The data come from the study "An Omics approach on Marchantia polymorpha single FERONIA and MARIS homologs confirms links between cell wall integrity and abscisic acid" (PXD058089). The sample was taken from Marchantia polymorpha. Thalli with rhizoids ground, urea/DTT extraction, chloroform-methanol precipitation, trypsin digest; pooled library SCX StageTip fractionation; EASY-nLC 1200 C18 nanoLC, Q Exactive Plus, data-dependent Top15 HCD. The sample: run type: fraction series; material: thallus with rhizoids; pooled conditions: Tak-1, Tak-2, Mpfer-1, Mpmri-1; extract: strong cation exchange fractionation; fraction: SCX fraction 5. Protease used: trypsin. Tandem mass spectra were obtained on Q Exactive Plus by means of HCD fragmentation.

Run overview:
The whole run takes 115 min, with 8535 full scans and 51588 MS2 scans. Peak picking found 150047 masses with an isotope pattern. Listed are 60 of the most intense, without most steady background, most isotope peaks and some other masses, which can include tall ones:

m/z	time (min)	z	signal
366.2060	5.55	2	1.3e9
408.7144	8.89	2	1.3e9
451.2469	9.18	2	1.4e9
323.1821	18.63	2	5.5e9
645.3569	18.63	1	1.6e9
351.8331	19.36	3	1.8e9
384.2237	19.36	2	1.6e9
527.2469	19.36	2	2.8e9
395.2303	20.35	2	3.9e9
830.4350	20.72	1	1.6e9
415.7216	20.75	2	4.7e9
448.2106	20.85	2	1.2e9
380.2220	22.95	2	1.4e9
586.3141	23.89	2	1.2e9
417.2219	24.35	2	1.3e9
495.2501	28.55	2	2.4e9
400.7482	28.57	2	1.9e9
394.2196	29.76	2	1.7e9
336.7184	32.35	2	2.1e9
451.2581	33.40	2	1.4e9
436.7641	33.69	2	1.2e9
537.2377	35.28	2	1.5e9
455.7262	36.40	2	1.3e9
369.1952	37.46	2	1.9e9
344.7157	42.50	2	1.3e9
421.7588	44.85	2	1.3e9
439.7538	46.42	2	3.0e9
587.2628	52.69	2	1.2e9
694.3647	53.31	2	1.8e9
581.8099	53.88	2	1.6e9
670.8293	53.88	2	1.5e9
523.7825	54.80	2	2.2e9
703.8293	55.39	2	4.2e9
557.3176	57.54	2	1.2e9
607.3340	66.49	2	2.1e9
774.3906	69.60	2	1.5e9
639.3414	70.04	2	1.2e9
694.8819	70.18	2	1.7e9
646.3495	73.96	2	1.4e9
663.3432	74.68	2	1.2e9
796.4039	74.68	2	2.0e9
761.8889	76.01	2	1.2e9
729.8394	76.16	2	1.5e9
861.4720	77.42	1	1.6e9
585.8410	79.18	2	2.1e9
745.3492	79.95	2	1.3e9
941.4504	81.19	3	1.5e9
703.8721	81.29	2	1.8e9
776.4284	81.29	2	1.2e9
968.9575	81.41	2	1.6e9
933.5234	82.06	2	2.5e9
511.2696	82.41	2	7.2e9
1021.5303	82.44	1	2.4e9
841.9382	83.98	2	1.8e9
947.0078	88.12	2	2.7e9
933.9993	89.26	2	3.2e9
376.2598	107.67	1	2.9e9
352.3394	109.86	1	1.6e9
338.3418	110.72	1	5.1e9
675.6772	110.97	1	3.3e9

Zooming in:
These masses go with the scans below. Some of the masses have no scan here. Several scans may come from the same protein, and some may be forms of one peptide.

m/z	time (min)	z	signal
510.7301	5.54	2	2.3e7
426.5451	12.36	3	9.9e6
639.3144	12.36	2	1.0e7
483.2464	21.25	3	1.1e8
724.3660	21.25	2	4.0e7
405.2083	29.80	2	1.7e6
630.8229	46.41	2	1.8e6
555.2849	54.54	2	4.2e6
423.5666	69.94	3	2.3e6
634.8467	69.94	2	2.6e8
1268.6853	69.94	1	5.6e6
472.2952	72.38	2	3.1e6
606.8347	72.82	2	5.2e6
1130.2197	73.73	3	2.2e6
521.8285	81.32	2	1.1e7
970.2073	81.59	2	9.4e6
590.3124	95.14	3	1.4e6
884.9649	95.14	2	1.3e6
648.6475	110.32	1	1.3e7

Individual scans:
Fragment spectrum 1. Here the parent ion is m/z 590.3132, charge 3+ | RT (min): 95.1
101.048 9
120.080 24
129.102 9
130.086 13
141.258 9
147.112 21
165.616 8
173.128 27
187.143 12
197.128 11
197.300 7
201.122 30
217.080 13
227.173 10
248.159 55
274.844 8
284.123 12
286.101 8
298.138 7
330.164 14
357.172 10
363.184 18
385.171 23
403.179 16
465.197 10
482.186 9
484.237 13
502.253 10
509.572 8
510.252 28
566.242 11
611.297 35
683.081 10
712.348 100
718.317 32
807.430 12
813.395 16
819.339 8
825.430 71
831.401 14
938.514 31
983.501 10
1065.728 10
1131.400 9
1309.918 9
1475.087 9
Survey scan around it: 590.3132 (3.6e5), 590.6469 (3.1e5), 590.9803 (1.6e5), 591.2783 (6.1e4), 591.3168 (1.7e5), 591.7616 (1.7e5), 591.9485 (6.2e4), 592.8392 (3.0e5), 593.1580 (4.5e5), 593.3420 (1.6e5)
Candidate: VTDSVTDLLITTFDTK (prob. 0.99)
Annotated peaks: 147.112 is y1 | 248.159 is y2 | 363.184 is y3 | 510.252 is y4 | 611.297 is y5 | 712.348 is y6 | 825.430 is y7 | 938.514 is y8 | 201.122 is b2 | 403.179 is b4 | 502.253 is b5 | 718.317 is b7 | 831.401 is b8 | 129.102 is y1-H2O | 130.086 is y1-NH3 | 807.430 is y7-H2O | 298.138 is b3-H2O | 385.171 is b4-H2O | 484.237 is b5-H2O | 813.395 is b8-H2O | 173.128 is a2 | 217.080 is int TD | 227.173 is int LL | 330.164 is int TDL | 465.197 is int TTFD | 120.080 is imm F

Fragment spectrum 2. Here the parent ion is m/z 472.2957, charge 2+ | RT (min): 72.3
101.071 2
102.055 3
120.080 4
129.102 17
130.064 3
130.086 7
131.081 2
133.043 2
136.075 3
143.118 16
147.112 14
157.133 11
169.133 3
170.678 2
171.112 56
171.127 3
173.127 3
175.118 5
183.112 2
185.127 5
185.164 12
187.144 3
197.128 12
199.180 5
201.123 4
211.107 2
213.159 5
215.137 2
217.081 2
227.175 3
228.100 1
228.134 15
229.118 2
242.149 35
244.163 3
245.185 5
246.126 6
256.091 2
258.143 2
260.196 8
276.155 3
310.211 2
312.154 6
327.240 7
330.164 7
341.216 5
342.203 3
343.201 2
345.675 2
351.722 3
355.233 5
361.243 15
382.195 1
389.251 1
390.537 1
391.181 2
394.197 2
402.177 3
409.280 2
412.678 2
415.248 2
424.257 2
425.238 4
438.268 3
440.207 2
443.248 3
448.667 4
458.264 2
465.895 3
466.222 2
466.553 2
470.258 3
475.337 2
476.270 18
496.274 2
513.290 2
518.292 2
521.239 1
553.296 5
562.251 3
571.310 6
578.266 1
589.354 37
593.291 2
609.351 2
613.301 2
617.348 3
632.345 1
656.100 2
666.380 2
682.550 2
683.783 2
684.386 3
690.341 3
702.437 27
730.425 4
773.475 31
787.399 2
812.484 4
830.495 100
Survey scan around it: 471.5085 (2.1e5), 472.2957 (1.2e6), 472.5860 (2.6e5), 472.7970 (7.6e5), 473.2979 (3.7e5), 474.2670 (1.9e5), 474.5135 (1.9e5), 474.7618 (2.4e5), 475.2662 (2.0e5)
Candidate: LGALLDTIK (prob. 0.99)
Annotated peaks: 147.112 is y1 | 260.196 is y2 | 361.243 is y3 | 476.270 is y4 | 589.354 is y5 | 702.437 is y6 | 351.722 is y6 2+ | 773.475 is y7 | 830.495 is y8 | 171.112 is b2 | 242.149 is b3 | 355.233 is b4 | 684.386 is b7 | 129.102 is y1-H2O | 130.086 is y1-NH3 | 458.264 is y4-H2O | 812.484 is y8-H2O | 666.380 is b7-H2O | 143.118 is a2 | 327.240 is a4 | 157.133 is int AL-CO | 185.127 is int AL | 187.144 is int TI-CO | 197.128 is int TI-H2O | 199.180 is int LL-CO | 201.123 is int LD-CO | 215.137 is int TI | 217.081 is int DT | 227.175 is int LL | 229.118 is int LD | 312.154 is int LDT-H2O | 330.164 is int LDT | 342.203 is int LLD | 443.248 is int LLDT

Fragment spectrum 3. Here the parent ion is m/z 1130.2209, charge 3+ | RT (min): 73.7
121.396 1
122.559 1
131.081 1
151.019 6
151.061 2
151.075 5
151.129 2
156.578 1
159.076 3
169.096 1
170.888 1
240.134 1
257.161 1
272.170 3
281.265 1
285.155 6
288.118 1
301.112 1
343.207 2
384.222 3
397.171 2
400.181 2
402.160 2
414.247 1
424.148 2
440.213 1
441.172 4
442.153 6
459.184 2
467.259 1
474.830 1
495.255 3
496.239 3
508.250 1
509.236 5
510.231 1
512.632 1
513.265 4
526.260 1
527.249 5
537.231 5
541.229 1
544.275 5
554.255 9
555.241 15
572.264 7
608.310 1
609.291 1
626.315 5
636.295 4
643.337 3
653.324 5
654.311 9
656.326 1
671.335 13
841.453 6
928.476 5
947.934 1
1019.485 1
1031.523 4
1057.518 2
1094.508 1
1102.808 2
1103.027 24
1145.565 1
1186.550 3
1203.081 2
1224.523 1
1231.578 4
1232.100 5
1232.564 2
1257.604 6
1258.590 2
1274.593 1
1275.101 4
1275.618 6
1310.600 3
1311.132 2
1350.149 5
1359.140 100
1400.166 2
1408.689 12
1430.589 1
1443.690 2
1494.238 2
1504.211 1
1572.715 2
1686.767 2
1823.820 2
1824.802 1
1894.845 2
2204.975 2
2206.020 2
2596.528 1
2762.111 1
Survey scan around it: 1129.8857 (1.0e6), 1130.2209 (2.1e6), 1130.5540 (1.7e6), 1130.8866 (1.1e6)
Candidate: SAENGLVPASGSIPAAAAHNESVAEESPASATAAPR as its M+1 isotope (prob. 0.99)
Annotated peaks: 272.170 is y2 | 343.207 is y3 | 414.247 is y4 | 841.453 is y9 | 928.476 is y10 | 1057.518 is y11 | 1186.550 is y12 | 1257.604 is y13 | 1443.690 is y15 | 1572.715 is y16 | 1686.767 is y17 | 1823.820 is y18 | 1894.845 is y19 | 947.934 is y19 2+ | 1103.027 is y23 2+ | 1203.081 is y25 2+ | 1231.578 is y26 2+ | 1275.101 is y27 2+ | 1310.600 is y28 2+ | 1359.140 is y29 2+ | 1408.689 is y30 2+ | 159.076 is b2 | 288.118 is b3 | 402.160 is b4 | 459.184 is b5 | 572.264 is b6 | 671.335 is b7 | 285.155 is y6-NH3 2+ | 656.326 is y7-NH3 | 1094.508 is y23-NH3 2+ | 1350.149 is y29-H2O 2+ | 1400.166 is y30-NH3 2+ | 441.172 is b5-H2O | 442.153 is b5-NH3 | 554.255 is b6-H2O | 555.241 is b6-NH3 | 653.324 is b7-H2O | 654.311 is b7-NH3 | 131.081 is a2 | 643.337 is a7 | 169.096 is int PA | 240.134 is int PAA | 301.112 is int ENG | 384.222 is int NGLV | 400.181 is int PASGS | 513.265 is int PASGSI

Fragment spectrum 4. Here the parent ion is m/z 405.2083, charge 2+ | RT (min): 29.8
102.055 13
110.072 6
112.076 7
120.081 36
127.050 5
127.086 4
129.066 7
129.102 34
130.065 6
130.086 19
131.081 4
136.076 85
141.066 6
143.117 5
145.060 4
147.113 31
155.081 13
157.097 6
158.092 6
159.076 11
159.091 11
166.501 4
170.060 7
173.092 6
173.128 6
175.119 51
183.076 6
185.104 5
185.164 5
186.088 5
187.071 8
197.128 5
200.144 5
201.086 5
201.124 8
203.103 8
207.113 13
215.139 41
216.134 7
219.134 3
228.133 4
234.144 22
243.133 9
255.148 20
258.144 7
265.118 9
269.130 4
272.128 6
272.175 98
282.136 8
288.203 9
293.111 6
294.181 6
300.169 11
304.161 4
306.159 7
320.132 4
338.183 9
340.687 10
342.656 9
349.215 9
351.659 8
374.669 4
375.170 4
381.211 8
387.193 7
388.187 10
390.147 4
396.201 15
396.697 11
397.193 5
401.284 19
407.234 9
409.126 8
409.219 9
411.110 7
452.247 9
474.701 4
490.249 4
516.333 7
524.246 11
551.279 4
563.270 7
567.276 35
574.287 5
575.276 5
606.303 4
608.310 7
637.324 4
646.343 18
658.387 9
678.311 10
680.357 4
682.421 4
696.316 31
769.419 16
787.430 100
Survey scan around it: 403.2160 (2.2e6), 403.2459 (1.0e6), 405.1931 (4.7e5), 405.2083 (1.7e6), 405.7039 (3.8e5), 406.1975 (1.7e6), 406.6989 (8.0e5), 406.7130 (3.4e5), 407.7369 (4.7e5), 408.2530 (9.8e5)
Candidate: LEDAFSK (prob. 0.90)
Annotated peaks: 147.113 is y1 | 234.144 is y2 | 381.211 is y3 | 452.247 is y4 | 567.276 is y5 | 696.316 is y6 | 243.133 is b2 | 129.102 is y1-H2O | 130.086 is y1-NH3 | 216.134 is y2-H2O | 678.311 is y6-H2O | 215.139 is a2 | 396.201 is prec-H2O 2+ | 102.055 is imm E | 120.081 is imm F

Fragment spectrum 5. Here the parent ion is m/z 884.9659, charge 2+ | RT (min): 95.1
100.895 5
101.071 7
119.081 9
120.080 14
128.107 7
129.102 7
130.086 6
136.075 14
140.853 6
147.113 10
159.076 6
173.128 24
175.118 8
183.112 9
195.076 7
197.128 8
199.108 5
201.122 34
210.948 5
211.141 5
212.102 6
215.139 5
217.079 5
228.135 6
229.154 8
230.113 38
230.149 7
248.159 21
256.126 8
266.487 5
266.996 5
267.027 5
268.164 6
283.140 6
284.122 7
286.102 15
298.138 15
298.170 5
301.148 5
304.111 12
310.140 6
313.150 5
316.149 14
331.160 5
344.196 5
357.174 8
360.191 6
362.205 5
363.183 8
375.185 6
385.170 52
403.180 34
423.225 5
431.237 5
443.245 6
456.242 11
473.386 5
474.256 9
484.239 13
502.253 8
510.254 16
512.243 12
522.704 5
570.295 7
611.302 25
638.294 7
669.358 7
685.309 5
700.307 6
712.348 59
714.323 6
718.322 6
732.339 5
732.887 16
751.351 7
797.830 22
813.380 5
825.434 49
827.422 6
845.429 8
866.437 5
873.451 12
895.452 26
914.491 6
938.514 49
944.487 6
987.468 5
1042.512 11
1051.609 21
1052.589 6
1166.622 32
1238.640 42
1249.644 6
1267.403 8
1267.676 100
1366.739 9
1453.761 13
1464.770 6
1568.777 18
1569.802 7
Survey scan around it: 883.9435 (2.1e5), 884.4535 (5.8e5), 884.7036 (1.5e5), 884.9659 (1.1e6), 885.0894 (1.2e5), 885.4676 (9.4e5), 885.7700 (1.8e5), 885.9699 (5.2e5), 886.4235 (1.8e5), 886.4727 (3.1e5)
The same neutral mass as scan 1, in a different charge state and at about the same time. Shared peaks include scan 1's y1, y2, y3, y4, y5, y6, y7 and y8.
Candidate: VTDSVTDLLITTFDTK (prob. 0.99)
Annotated peaks: 147.113 is y1 | 248.159 is y2 | 363.183 is y3 | 510.254 is y4 | 611.302 is y5 | 712.348 is y6 | 825.434 is y7 | 938.514 is y8 | 1051.609 is y9 | 1166.622 is y10 | 1267.676 is y11 | 1366.739 is y12 | 1453.761 is y13 | 1568.777 is y14 | 201.122 is b2 | 316.149 is b3 | 403.180 is b4 | 502.253 is b5 | 718.322 is b7 | 944.487 is b9 | 129.102 is y1-H2O | 130.086 is y1-NH3 | 230.149 is y2-H2O | 1249.644 is y11-H2O | 183.112 is b2-H2O | 298.138 is b3-H2O | 385.170 is b4-H2O | 484.239 is b5-H2O | 700.307 is b7-H2O | 173.128 is a2 | 375.185 is a4 | 474.256 is a5 | 197.128 is int IT-H2O | 215.139 is int IT | 217.079 is int TD | 286.102 is int TDS-H2O | 304.111 is int TDS | 443.245 is int TDLL | 120.080 is imm F

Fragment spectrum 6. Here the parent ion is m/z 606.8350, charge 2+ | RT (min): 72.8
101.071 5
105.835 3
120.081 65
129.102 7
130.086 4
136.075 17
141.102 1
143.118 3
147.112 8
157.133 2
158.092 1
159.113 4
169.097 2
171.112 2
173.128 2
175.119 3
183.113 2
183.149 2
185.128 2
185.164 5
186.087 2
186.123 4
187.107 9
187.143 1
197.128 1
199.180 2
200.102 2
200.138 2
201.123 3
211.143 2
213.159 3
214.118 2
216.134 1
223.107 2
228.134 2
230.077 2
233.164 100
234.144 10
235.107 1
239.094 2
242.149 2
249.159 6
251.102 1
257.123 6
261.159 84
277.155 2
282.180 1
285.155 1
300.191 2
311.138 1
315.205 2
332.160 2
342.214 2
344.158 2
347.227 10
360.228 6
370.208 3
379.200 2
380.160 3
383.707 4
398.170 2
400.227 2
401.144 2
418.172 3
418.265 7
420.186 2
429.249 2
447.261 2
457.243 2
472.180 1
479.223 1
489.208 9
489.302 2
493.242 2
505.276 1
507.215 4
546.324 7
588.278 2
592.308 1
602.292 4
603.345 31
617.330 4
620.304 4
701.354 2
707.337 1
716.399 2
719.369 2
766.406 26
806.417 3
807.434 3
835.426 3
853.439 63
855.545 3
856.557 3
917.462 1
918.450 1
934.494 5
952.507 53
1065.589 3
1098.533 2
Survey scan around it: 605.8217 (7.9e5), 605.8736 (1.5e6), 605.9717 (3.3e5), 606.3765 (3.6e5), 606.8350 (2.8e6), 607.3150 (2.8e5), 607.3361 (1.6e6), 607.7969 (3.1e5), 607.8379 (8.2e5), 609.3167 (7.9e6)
Candidate: FLVSYGGAALSK (prob. 0.99)
Annotated peaks: 147.112 is y1 | 234.144 is y2 | 347.227 is y3 | 418.265 is y4 | 489.302 is y5 | 546.324 is y6 | 603.345 is y7 | 766.406 is y8 | 383.707 is y8 2+ | 853.439 is y9 | 952.507 is y10 | 1065.589 is y11 | 261.159 is b2 | 360.228 is b3 | 447.261 is b4 | 129.102 is y1-H2O | 130.086 is y1-NH3 | 216.134 is y2-H2O | 835.426 is y9-H2O | 934.494 is y10-H2O | 342.214 is b3-H2O | 429.249 is b4-H2O | 592.308 is b5-H2O | 233.164 is a2 | 157.133 is int AL-CO | 159.113 is int VS-CO | 169.097 is int VS-H2O | 173.128 is int LS-CO | 183.113 is int LS-H2O | 185.128 is int AL | 185.164 is int LV-CO | 186.087 is int GGA | 187.107 is int VS | 200.102 is int GAA | 201.123 is int LS | 213.159 is int LV | 223.107 is int SY-CO | 251.102 is int SY | 257.123 is int GGAA | 282.180 is int LVS-H2O | 300.191 is int LVS | 120.081 is imm F | 136.075 is imm Y

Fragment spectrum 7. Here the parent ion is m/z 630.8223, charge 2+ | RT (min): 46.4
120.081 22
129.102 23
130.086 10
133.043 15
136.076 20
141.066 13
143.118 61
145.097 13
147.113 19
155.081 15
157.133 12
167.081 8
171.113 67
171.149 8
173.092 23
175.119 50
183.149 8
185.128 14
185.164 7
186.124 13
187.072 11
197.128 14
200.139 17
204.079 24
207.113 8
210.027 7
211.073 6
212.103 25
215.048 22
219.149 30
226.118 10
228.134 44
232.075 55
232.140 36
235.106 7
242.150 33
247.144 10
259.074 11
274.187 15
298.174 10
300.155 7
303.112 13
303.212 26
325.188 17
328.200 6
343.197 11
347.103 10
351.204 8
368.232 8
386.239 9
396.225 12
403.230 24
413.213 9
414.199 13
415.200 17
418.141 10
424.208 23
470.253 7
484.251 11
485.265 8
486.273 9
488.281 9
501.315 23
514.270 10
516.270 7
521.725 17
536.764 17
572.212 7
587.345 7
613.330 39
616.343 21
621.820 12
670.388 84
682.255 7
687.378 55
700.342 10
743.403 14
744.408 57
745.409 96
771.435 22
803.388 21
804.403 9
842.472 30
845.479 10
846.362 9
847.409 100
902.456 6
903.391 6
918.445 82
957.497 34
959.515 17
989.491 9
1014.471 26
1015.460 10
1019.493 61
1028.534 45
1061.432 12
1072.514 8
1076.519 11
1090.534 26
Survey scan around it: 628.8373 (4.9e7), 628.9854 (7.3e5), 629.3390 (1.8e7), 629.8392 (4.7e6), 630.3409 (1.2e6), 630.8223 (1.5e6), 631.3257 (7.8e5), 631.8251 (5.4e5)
Candidate: GLATAC[Carbamidomethyl]ADQVVR (prob. 0.99)
Annotated peaks: 175.119 is y1 | 274.187 is y2 | 501.315 is y4 | 616.343 is y5 | 687.378 is y6 | 847.409 is y7 | 424.208 is y7 2+ | 918.445 is y8 | 1019.493 is y9 | 1090.534 is y10 | 171.113 is b2 | 242.150 is b3 | 343.197 is b4 | 415.200 is y7-H2O 2+ | 1072.514 is y10-H2O | 536.764 is y10-H2O 2+ | 325.188 is b4-H2O | 396.225 is b5-H2O | 143.118 is a2 | 621.820 is prec-H2O 2+ | 303.112 is int AC[Carbamidomethyl]A | 347.103 is int C[Carbamidomethyl]AD | 414.199 is int ADQV | 418.141 is int AC[Carbamidomethyl]AD | 133.043 is imm C(cam)

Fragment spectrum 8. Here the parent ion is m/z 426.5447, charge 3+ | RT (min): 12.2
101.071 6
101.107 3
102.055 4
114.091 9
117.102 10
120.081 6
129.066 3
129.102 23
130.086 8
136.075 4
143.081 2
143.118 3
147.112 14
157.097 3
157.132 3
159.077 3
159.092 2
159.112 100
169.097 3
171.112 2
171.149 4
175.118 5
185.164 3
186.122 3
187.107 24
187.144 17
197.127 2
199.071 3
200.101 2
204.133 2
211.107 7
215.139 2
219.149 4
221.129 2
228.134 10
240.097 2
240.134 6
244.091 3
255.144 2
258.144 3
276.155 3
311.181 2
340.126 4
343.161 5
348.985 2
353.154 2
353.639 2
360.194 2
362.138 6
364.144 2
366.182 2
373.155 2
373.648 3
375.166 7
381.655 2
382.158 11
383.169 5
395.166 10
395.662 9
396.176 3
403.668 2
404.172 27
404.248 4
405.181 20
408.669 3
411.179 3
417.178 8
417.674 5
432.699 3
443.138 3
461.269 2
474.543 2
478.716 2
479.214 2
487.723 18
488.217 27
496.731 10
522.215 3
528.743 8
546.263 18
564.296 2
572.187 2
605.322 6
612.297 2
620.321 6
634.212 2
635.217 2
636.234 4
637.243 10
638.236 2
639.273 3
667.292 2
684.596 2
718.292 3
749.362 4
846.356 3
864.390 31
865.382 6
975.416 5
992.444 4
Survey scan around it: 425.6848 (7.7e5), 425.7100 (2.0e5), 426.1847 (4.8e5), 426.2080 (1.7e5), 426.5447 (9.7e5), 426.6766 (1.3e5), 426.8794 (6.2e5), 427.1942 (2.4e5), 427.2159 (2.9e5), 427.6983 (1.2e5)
Candidate: SVVQDESEKEK (prob. 0.99)
Annotated peaks: 147.112 is y1 | 276.155 is y2 | 404.248 is y3 | 620.321 is y5 | 749.362 is y6 | 864.390 is y7 | 432.699 is y7 2+ | 992.444 is y8 | 496.731 is y8 2+ | 546.263 is y9 2+ | 187.107 is b2 | 129.102 is y1-H2O | 130.086 is y1-NH3 | 258.144 is y2-H2O | 366.182 is y6-H2O 2+ | 975.416 is y8-NH3 | 487.723 is y8-H2O 2+ | 488.217 is y8-NH3 2+ | 169.097 is b2-H2O | 159.112 is a2 | 228.134 is int VQ | 244.091 is int QD | 343.161 is int VQD | 101.071 is imm Q | 101.107 is imm K | 102.055 is imm E

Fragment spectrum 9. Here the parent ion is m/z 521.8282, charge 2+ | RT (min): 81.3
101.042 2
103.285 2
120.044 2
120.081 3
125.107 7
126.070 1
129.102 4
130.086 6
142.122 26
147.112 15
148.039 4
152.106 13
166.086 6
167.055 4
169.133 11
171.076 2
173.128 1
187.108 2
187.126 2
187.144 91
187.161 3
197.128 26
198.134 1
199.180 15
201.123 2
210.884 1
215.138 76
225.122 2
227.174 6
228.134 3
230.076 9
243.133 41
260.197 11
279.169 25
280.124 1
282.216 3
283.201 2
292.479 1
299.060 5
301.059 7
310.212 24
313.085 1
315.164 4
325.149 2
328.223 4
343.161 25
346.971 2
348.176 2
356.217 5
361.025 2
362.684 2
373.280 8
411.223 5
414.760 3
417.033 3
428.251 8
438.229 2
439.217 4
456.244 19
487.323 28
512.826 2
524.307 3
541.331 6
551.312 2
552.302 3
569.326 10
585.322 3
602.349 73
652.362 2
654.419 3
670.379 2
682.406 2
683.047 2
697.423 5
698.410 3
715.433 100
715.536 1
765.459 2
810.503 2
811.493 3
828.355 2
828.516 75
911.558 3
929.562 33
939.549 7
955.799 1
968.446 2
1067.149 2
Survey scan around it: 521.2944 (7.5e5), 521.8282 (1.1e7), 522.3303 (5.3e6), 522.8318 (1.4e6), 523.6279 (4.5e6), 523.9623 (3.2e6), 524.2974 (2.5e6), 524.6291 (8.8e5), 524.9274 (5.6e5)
Candidate: LTILN[Deamidated]NLLK (prob. 0.95)
Annotated peaks: 147.112 is y1 | 260.197 is y2 | 373.280 is y3 | 487.323 is y4 | 602.349 is y5 | 715.433 is y6 | 828.516 is y7 | 414.760 is y7 2+ | 929.562 is y8 | 215.138 is b2 | 328.223 is b3 | 670.379 is b6 | 129.102 is y1-H2O | 130.086 is y1-NH3 | 585.322 is y5-NH3 | 698.410 is y6-NH3 | 811.493 is y7-NH3 | 911.558 is y8-H2O | 197.128 is b2-H2O | 310.212 is b3-H2O | 652.362 is b6-H2O | 187.144 is a2 | 512.826 is prec-H2O 2+ | 199.180 is int IL-CO | 227.174 is int IL | 228.134 is int NL | 230.076 is int N[Deamidated]N | 343.161 is int LN[Deamidated]N | 456.244 is int ILN[Deamidated]N | 198.134 is b2-H2O iso1

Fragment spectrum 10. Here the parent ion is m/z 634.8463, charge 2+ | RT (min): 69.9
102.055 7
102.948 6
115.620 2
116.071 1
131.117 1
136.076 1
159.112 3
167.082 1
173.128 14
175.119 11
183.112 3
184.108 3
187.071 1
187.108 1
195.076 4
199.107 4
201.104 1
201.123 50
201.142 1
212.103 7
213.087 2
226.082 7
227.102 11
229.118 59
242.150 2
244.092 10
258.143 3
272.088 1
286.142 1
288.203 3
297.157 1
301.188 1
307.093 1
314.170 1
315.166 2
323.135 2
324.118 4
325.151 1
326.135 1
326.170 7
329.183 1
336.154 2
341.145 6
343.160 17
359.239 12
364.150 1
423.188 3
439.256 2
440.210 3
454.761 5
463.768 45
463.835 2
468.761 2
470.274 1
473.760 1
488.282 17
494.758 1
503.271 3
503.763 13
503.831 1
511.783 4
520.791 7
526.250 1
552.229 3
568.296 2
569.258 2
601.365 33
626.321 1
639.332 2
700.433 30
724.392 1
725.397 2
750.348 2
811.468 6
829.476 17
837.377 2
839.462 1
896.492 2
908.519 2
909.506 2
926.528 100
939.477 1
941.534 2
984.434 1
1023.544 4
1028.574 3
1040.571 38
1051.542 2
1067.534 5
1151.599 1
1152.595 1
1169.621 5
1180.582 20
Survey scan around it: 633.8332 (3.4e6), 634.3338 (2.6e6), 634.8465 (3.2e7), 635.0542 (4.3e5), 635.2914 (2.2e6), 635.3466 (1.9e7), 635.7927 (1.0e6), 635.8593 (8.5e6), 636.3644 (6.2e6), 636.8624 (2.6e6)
Candidate: VENPEVLEAIR (prob. 0.99)
Annotated peaks: 175.119 is y1 | 288.203 is y2 | 359.239 is y3 | 488.282 is y4 | 601.365 is y5 | 301.188 is y5 2+ | 700.433 is y6 | 829.476 is y7 | 926.528 is y8 | 463.768 is y8 2+ | 1040.571 is y9 | 520.791 is y9 2+ | 1169.621 is y10 | 229.118 is b2 | 343.160 is b3 | 440.210 is b4 | 569.258 is b5 | 470.274 is y4-H2O | 811.468 is y7-H2O | 908.519 is y8-H2O | 909.506 is y8-NH3 | 454.761 is y8-H2O 2+ | 1023.544 is y9-NH3 | 511.783 is y9-H2O 2+ | 1151.599 is y10-H2O | 1152.595 is y10-NH3 | 325.151 is b3-H2O | 326.135 is b3-NH3 | 423.188 is b4-NH3 | 552.229 is b5-NH3 | 201.123 is a2 | 315.166 is a3 | 184.108 is int NP-CO | 199.107 is int PE-CO | 212.103 is int NP | 226.082 is int EN-H2O | 227.102 is int PE | 244.092 is int EN | 314.170 is int LEA | 323.135 is int ENP-H2O | 326.170 is int PEV | 341.145 is int ENP | 439.256 is int PEVL | 568.296 is int PEVLE | 639.332 is int PEVLEA | 102.055 is imm E

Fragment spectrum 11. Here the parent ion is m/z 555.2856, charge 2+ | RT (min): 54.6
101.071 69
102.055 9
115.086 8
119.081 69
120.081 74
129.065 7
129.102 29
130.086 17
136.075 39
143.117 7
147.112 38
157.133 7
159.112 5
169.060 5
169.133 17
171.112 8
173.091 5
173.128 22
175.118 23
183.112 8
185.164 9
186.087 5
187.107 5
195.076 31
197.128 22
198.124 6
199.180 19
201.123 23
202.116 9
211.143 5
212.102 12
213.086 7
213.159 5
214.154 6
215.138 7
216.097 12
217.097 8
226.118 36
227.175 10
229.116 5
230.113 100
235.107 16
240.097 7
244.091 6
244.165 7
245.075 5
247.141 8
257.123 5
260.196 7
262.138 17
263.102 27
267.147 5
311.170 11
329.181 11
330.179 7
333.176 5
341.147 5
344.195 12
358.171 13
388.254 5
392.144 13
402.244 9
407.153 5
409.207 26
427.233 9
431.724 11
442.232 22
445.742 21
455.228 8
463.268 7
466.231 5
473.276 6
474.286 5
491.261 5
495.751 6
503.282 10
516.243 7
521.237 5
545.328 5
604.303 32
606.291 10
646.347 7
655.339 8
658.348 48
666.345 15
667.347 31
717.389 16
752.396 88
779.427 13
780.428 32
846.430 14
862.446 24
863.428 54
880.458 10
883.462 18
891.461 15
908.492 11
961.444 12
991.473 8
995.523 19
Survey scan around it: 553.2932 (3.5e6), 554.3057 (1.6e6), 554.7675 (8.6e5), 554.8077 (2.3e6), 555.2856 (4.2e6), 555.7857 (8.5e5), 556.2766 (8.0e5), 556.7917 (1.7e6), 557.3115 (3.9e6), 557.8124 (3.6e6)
Candidate: TQQPVFFDK (prob. 0.99)
Annotated peaks: 147.112 is y1 | 262.138 is y2 | 409.207 is y3 | 655.339 is y5 | 752.396 is y6 | 880.458 is y7 | 230.113 is b2 | 358.171 is b3 | 455.228 is b4 | 129.102 is y1-H2O | 130.086 is y1-NH3 | 862.446 is y7-H2O | 863.428 is y7-NH3 | 431.724 is y7-H2O 2+ | 495.751 is y8-H2O 2+ | 212.102 is b2-H2O | 213.086 is b2-NH3 | 341.147 is b3-NH3 | 202.116 is a2 | 330.179 is a3 | 344.195 is int PVF | 491.261 is int PVFF | 606.291 is int PVFFD | 101.071 is imm Q | 120.081 is imm F
Further peaks fit a co-eluting peptide: LSQLYDQIK [z=2] - 201.123 is b2 | 260.196 is y2 | 329.181 is b3 | 388.254 is y3 | 503.282 is y4 | 666.345 is y5 | 779.427 is y6

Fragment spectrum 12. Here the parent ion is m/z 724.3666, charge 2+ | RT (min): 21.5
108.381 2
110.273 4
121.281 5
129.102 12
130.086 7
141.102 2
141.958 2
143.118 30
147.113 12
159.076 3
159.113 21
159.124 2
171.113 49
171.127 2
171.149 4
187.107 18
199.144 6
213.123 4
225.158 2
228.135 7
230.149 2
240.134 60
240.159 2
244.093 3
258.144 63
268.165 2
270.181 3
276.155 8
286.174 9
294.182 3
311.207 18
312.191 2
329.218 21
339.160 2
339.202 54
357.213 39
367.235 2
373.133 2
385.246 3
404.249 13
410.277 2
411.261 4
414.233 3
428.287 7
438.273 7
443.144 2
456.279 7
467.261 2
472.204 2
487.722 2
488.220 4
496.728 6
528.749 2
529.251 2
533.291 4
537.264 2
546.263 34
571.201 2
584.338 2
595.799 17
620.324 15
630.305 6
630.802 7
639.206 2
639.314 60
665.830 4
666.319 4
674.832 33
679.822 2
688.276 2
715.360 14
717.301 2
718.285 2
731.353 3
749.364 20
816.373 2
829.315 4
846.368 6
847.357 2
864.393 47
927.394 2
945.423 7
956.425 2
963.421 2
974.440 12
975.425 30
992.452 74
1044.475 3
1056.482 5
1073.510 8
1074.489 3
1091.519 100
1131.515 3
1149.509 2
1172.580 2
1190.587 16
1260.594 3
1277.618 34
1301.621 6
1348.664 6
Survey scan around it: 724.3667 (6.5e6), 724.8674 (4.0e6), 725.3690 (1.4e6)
Against scan 8, this peptide measures about 170.11 Da heavier. The peaks in common include scan 8's y2, y3, y5, y6, y7, y8, y8 2+ and y9 2+. Moved by the same mass: that scan's b2 to 357.213 (b4 here).
Candidate: VASVVQDESEKEK (prob. 0.99)
Annotated peaks: 147.113 is y1 | 276.155 is y2 | 404.249 is y3 | 533.291 is y4 | 620.324 is y5 | 749.364 is y6 | 864.393 is y7 | 992.452 is y8 | 496.728 is y8 2+ | 1091.519 is y9 | 546.263 is y9 2+ | 1190.587 is y10 | 595.799 is y10 2+ | 1277.618 is y11 | 639.314 is y11 2+ | 1348.664 is y12 | 674.832 is y12 2+ | 171.113 is b2 | 258.144 is b3 | 357.213 is b4 | 456.279 is b5 | 584.338 is b6 | 1044.475 is b10 | 1172.580 is b11 | 1301.621 is b12 | 129.102 is y1-H2O | 130.086 is y1-NH3 | 731.353 is y6-H2O | 974.440 is y8-H2O | 975.425 is y8-NH3 | 487.722 is y8-H2O 2+ | 488.220 is y8-NH3 2+ | 1073.510 is y9-H2O | 1074.489 is y9-NH3 | 537.264 is y9-H2O 2+ | 1260.594 is y11-NH3 | 630.305 is y11-H2O 2+ | 630.802 is y11-NH3 2+ | 665.830 is y12-H2O 2+ | 666.319 is y12-NH3 2+ | 240.134 is b3-H2O | 339.202 is b4-H2O | 438.273 is b5-H2O | 143.118 is a2 | 230.149 is a3 | 329.218 is a4 | 428.287 is a5 | 715.360 is prec-H2O 2+ | 159.076 is int AS | 159.113 is int SV-CO | 171.149 is int VV-CO | 187.107 is int SV | 199.144 is int VV | 228.135 is int VQ | 244.093 is int QD | 268.165 is int SVV-H2O | 286.174 is int SVV | 373.133 is int QDE | 414.233 is int SVVQ | 472.204 is int VQDE

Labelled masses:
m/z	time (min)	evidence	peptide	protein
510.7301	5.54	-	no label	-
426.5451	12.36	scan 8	SVVQDESEKEK	ACT domain-containing protein (A0AAF6BUS6)
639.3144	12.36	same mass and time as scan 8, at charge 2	SVVQDESEKEK	ACT domain-containing protein (A0AAF6BUS6)
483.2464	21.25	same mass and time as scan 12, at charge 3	VASVVQDESEKEK	ACT domain-containing protein (A0AAF6BUS6)
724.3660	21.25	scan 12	VASVVQDESEKEK	ACT domain-containing protein (A0AAF6BUS6)
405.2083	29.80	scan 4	LEDAFSK	Anaphase-promoting complex subunit 4 WD40 domain-containing protein (A0AAF6AZU2)
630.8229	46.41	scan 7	GLATAC[Carbamidomethyl]ADQVVR	Anaphase-promoting complex subunit 4 WD40 domain-containing protein (A0AAF6AZU2)
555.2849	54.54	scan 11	TQQPVFFDK	Patatin (A0AAF6BKW0)
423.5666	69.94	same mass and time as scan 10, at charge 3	VENPEVLEAIR	ACT domain-containing protein (A0AAF6BUS6)
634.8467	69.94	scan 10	VENPEVLEAIR	ACT domain-containing protein (A0AAF6BUS6)
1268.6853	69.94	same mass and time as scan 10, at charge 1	VENPEVLEAIR	ACT domain-containing protein (A0AAF6BUS6)
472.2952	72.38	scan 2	LGALLDTIK	ACT domain-containing protein (A0AAF6BUS6)
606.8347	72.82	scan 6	FLVSYGGAALSK	ACT domain-containing protein (A0AAF6BUS6)
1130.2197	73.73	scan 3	SAENGLVPASGSIPAAAAHNESVAEESPASATAAPR as its M+1 isotope	Patatin (A0AAF6BKW0)
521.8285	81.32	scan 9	LTILN[Deamidated]NLLK	ACT domain-containing protein (A0AAF6BUS6)
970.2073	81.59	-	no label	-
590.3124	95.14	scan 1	VTDSVTDLLITTFDTK	Patatin (A0AAF6BKW0)
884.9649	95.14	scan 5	VTDSVTDLLITTFDTK	Patatin (A0AAF6BKW0)
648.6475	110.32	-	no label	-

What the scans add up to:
- Scans 1, 3, 5 and 11: 3 peptides of Patatin (Mp_5g21740, A0AAF6BKW0). These scans cover residues 34-69 and 216-240 of its 500 residues.
- Scans 2, 6, 8, 9, 10 and 12: 6 peptides of ACT domain-containing protein (Mp_7g00560, A0AAF6BUS6). These scans cover residues 81-93, 124-132, 168-187 and 272-283 of its 307 residues.
- Scans 4 and 7: 2 peptides of Anaphase-promoting complex subunit 4 WD40 domain-containing protein (Mp_3g11810, A0AAF6AZU2). These scans cover residues 114-125 and 129-135 of its 447 residues.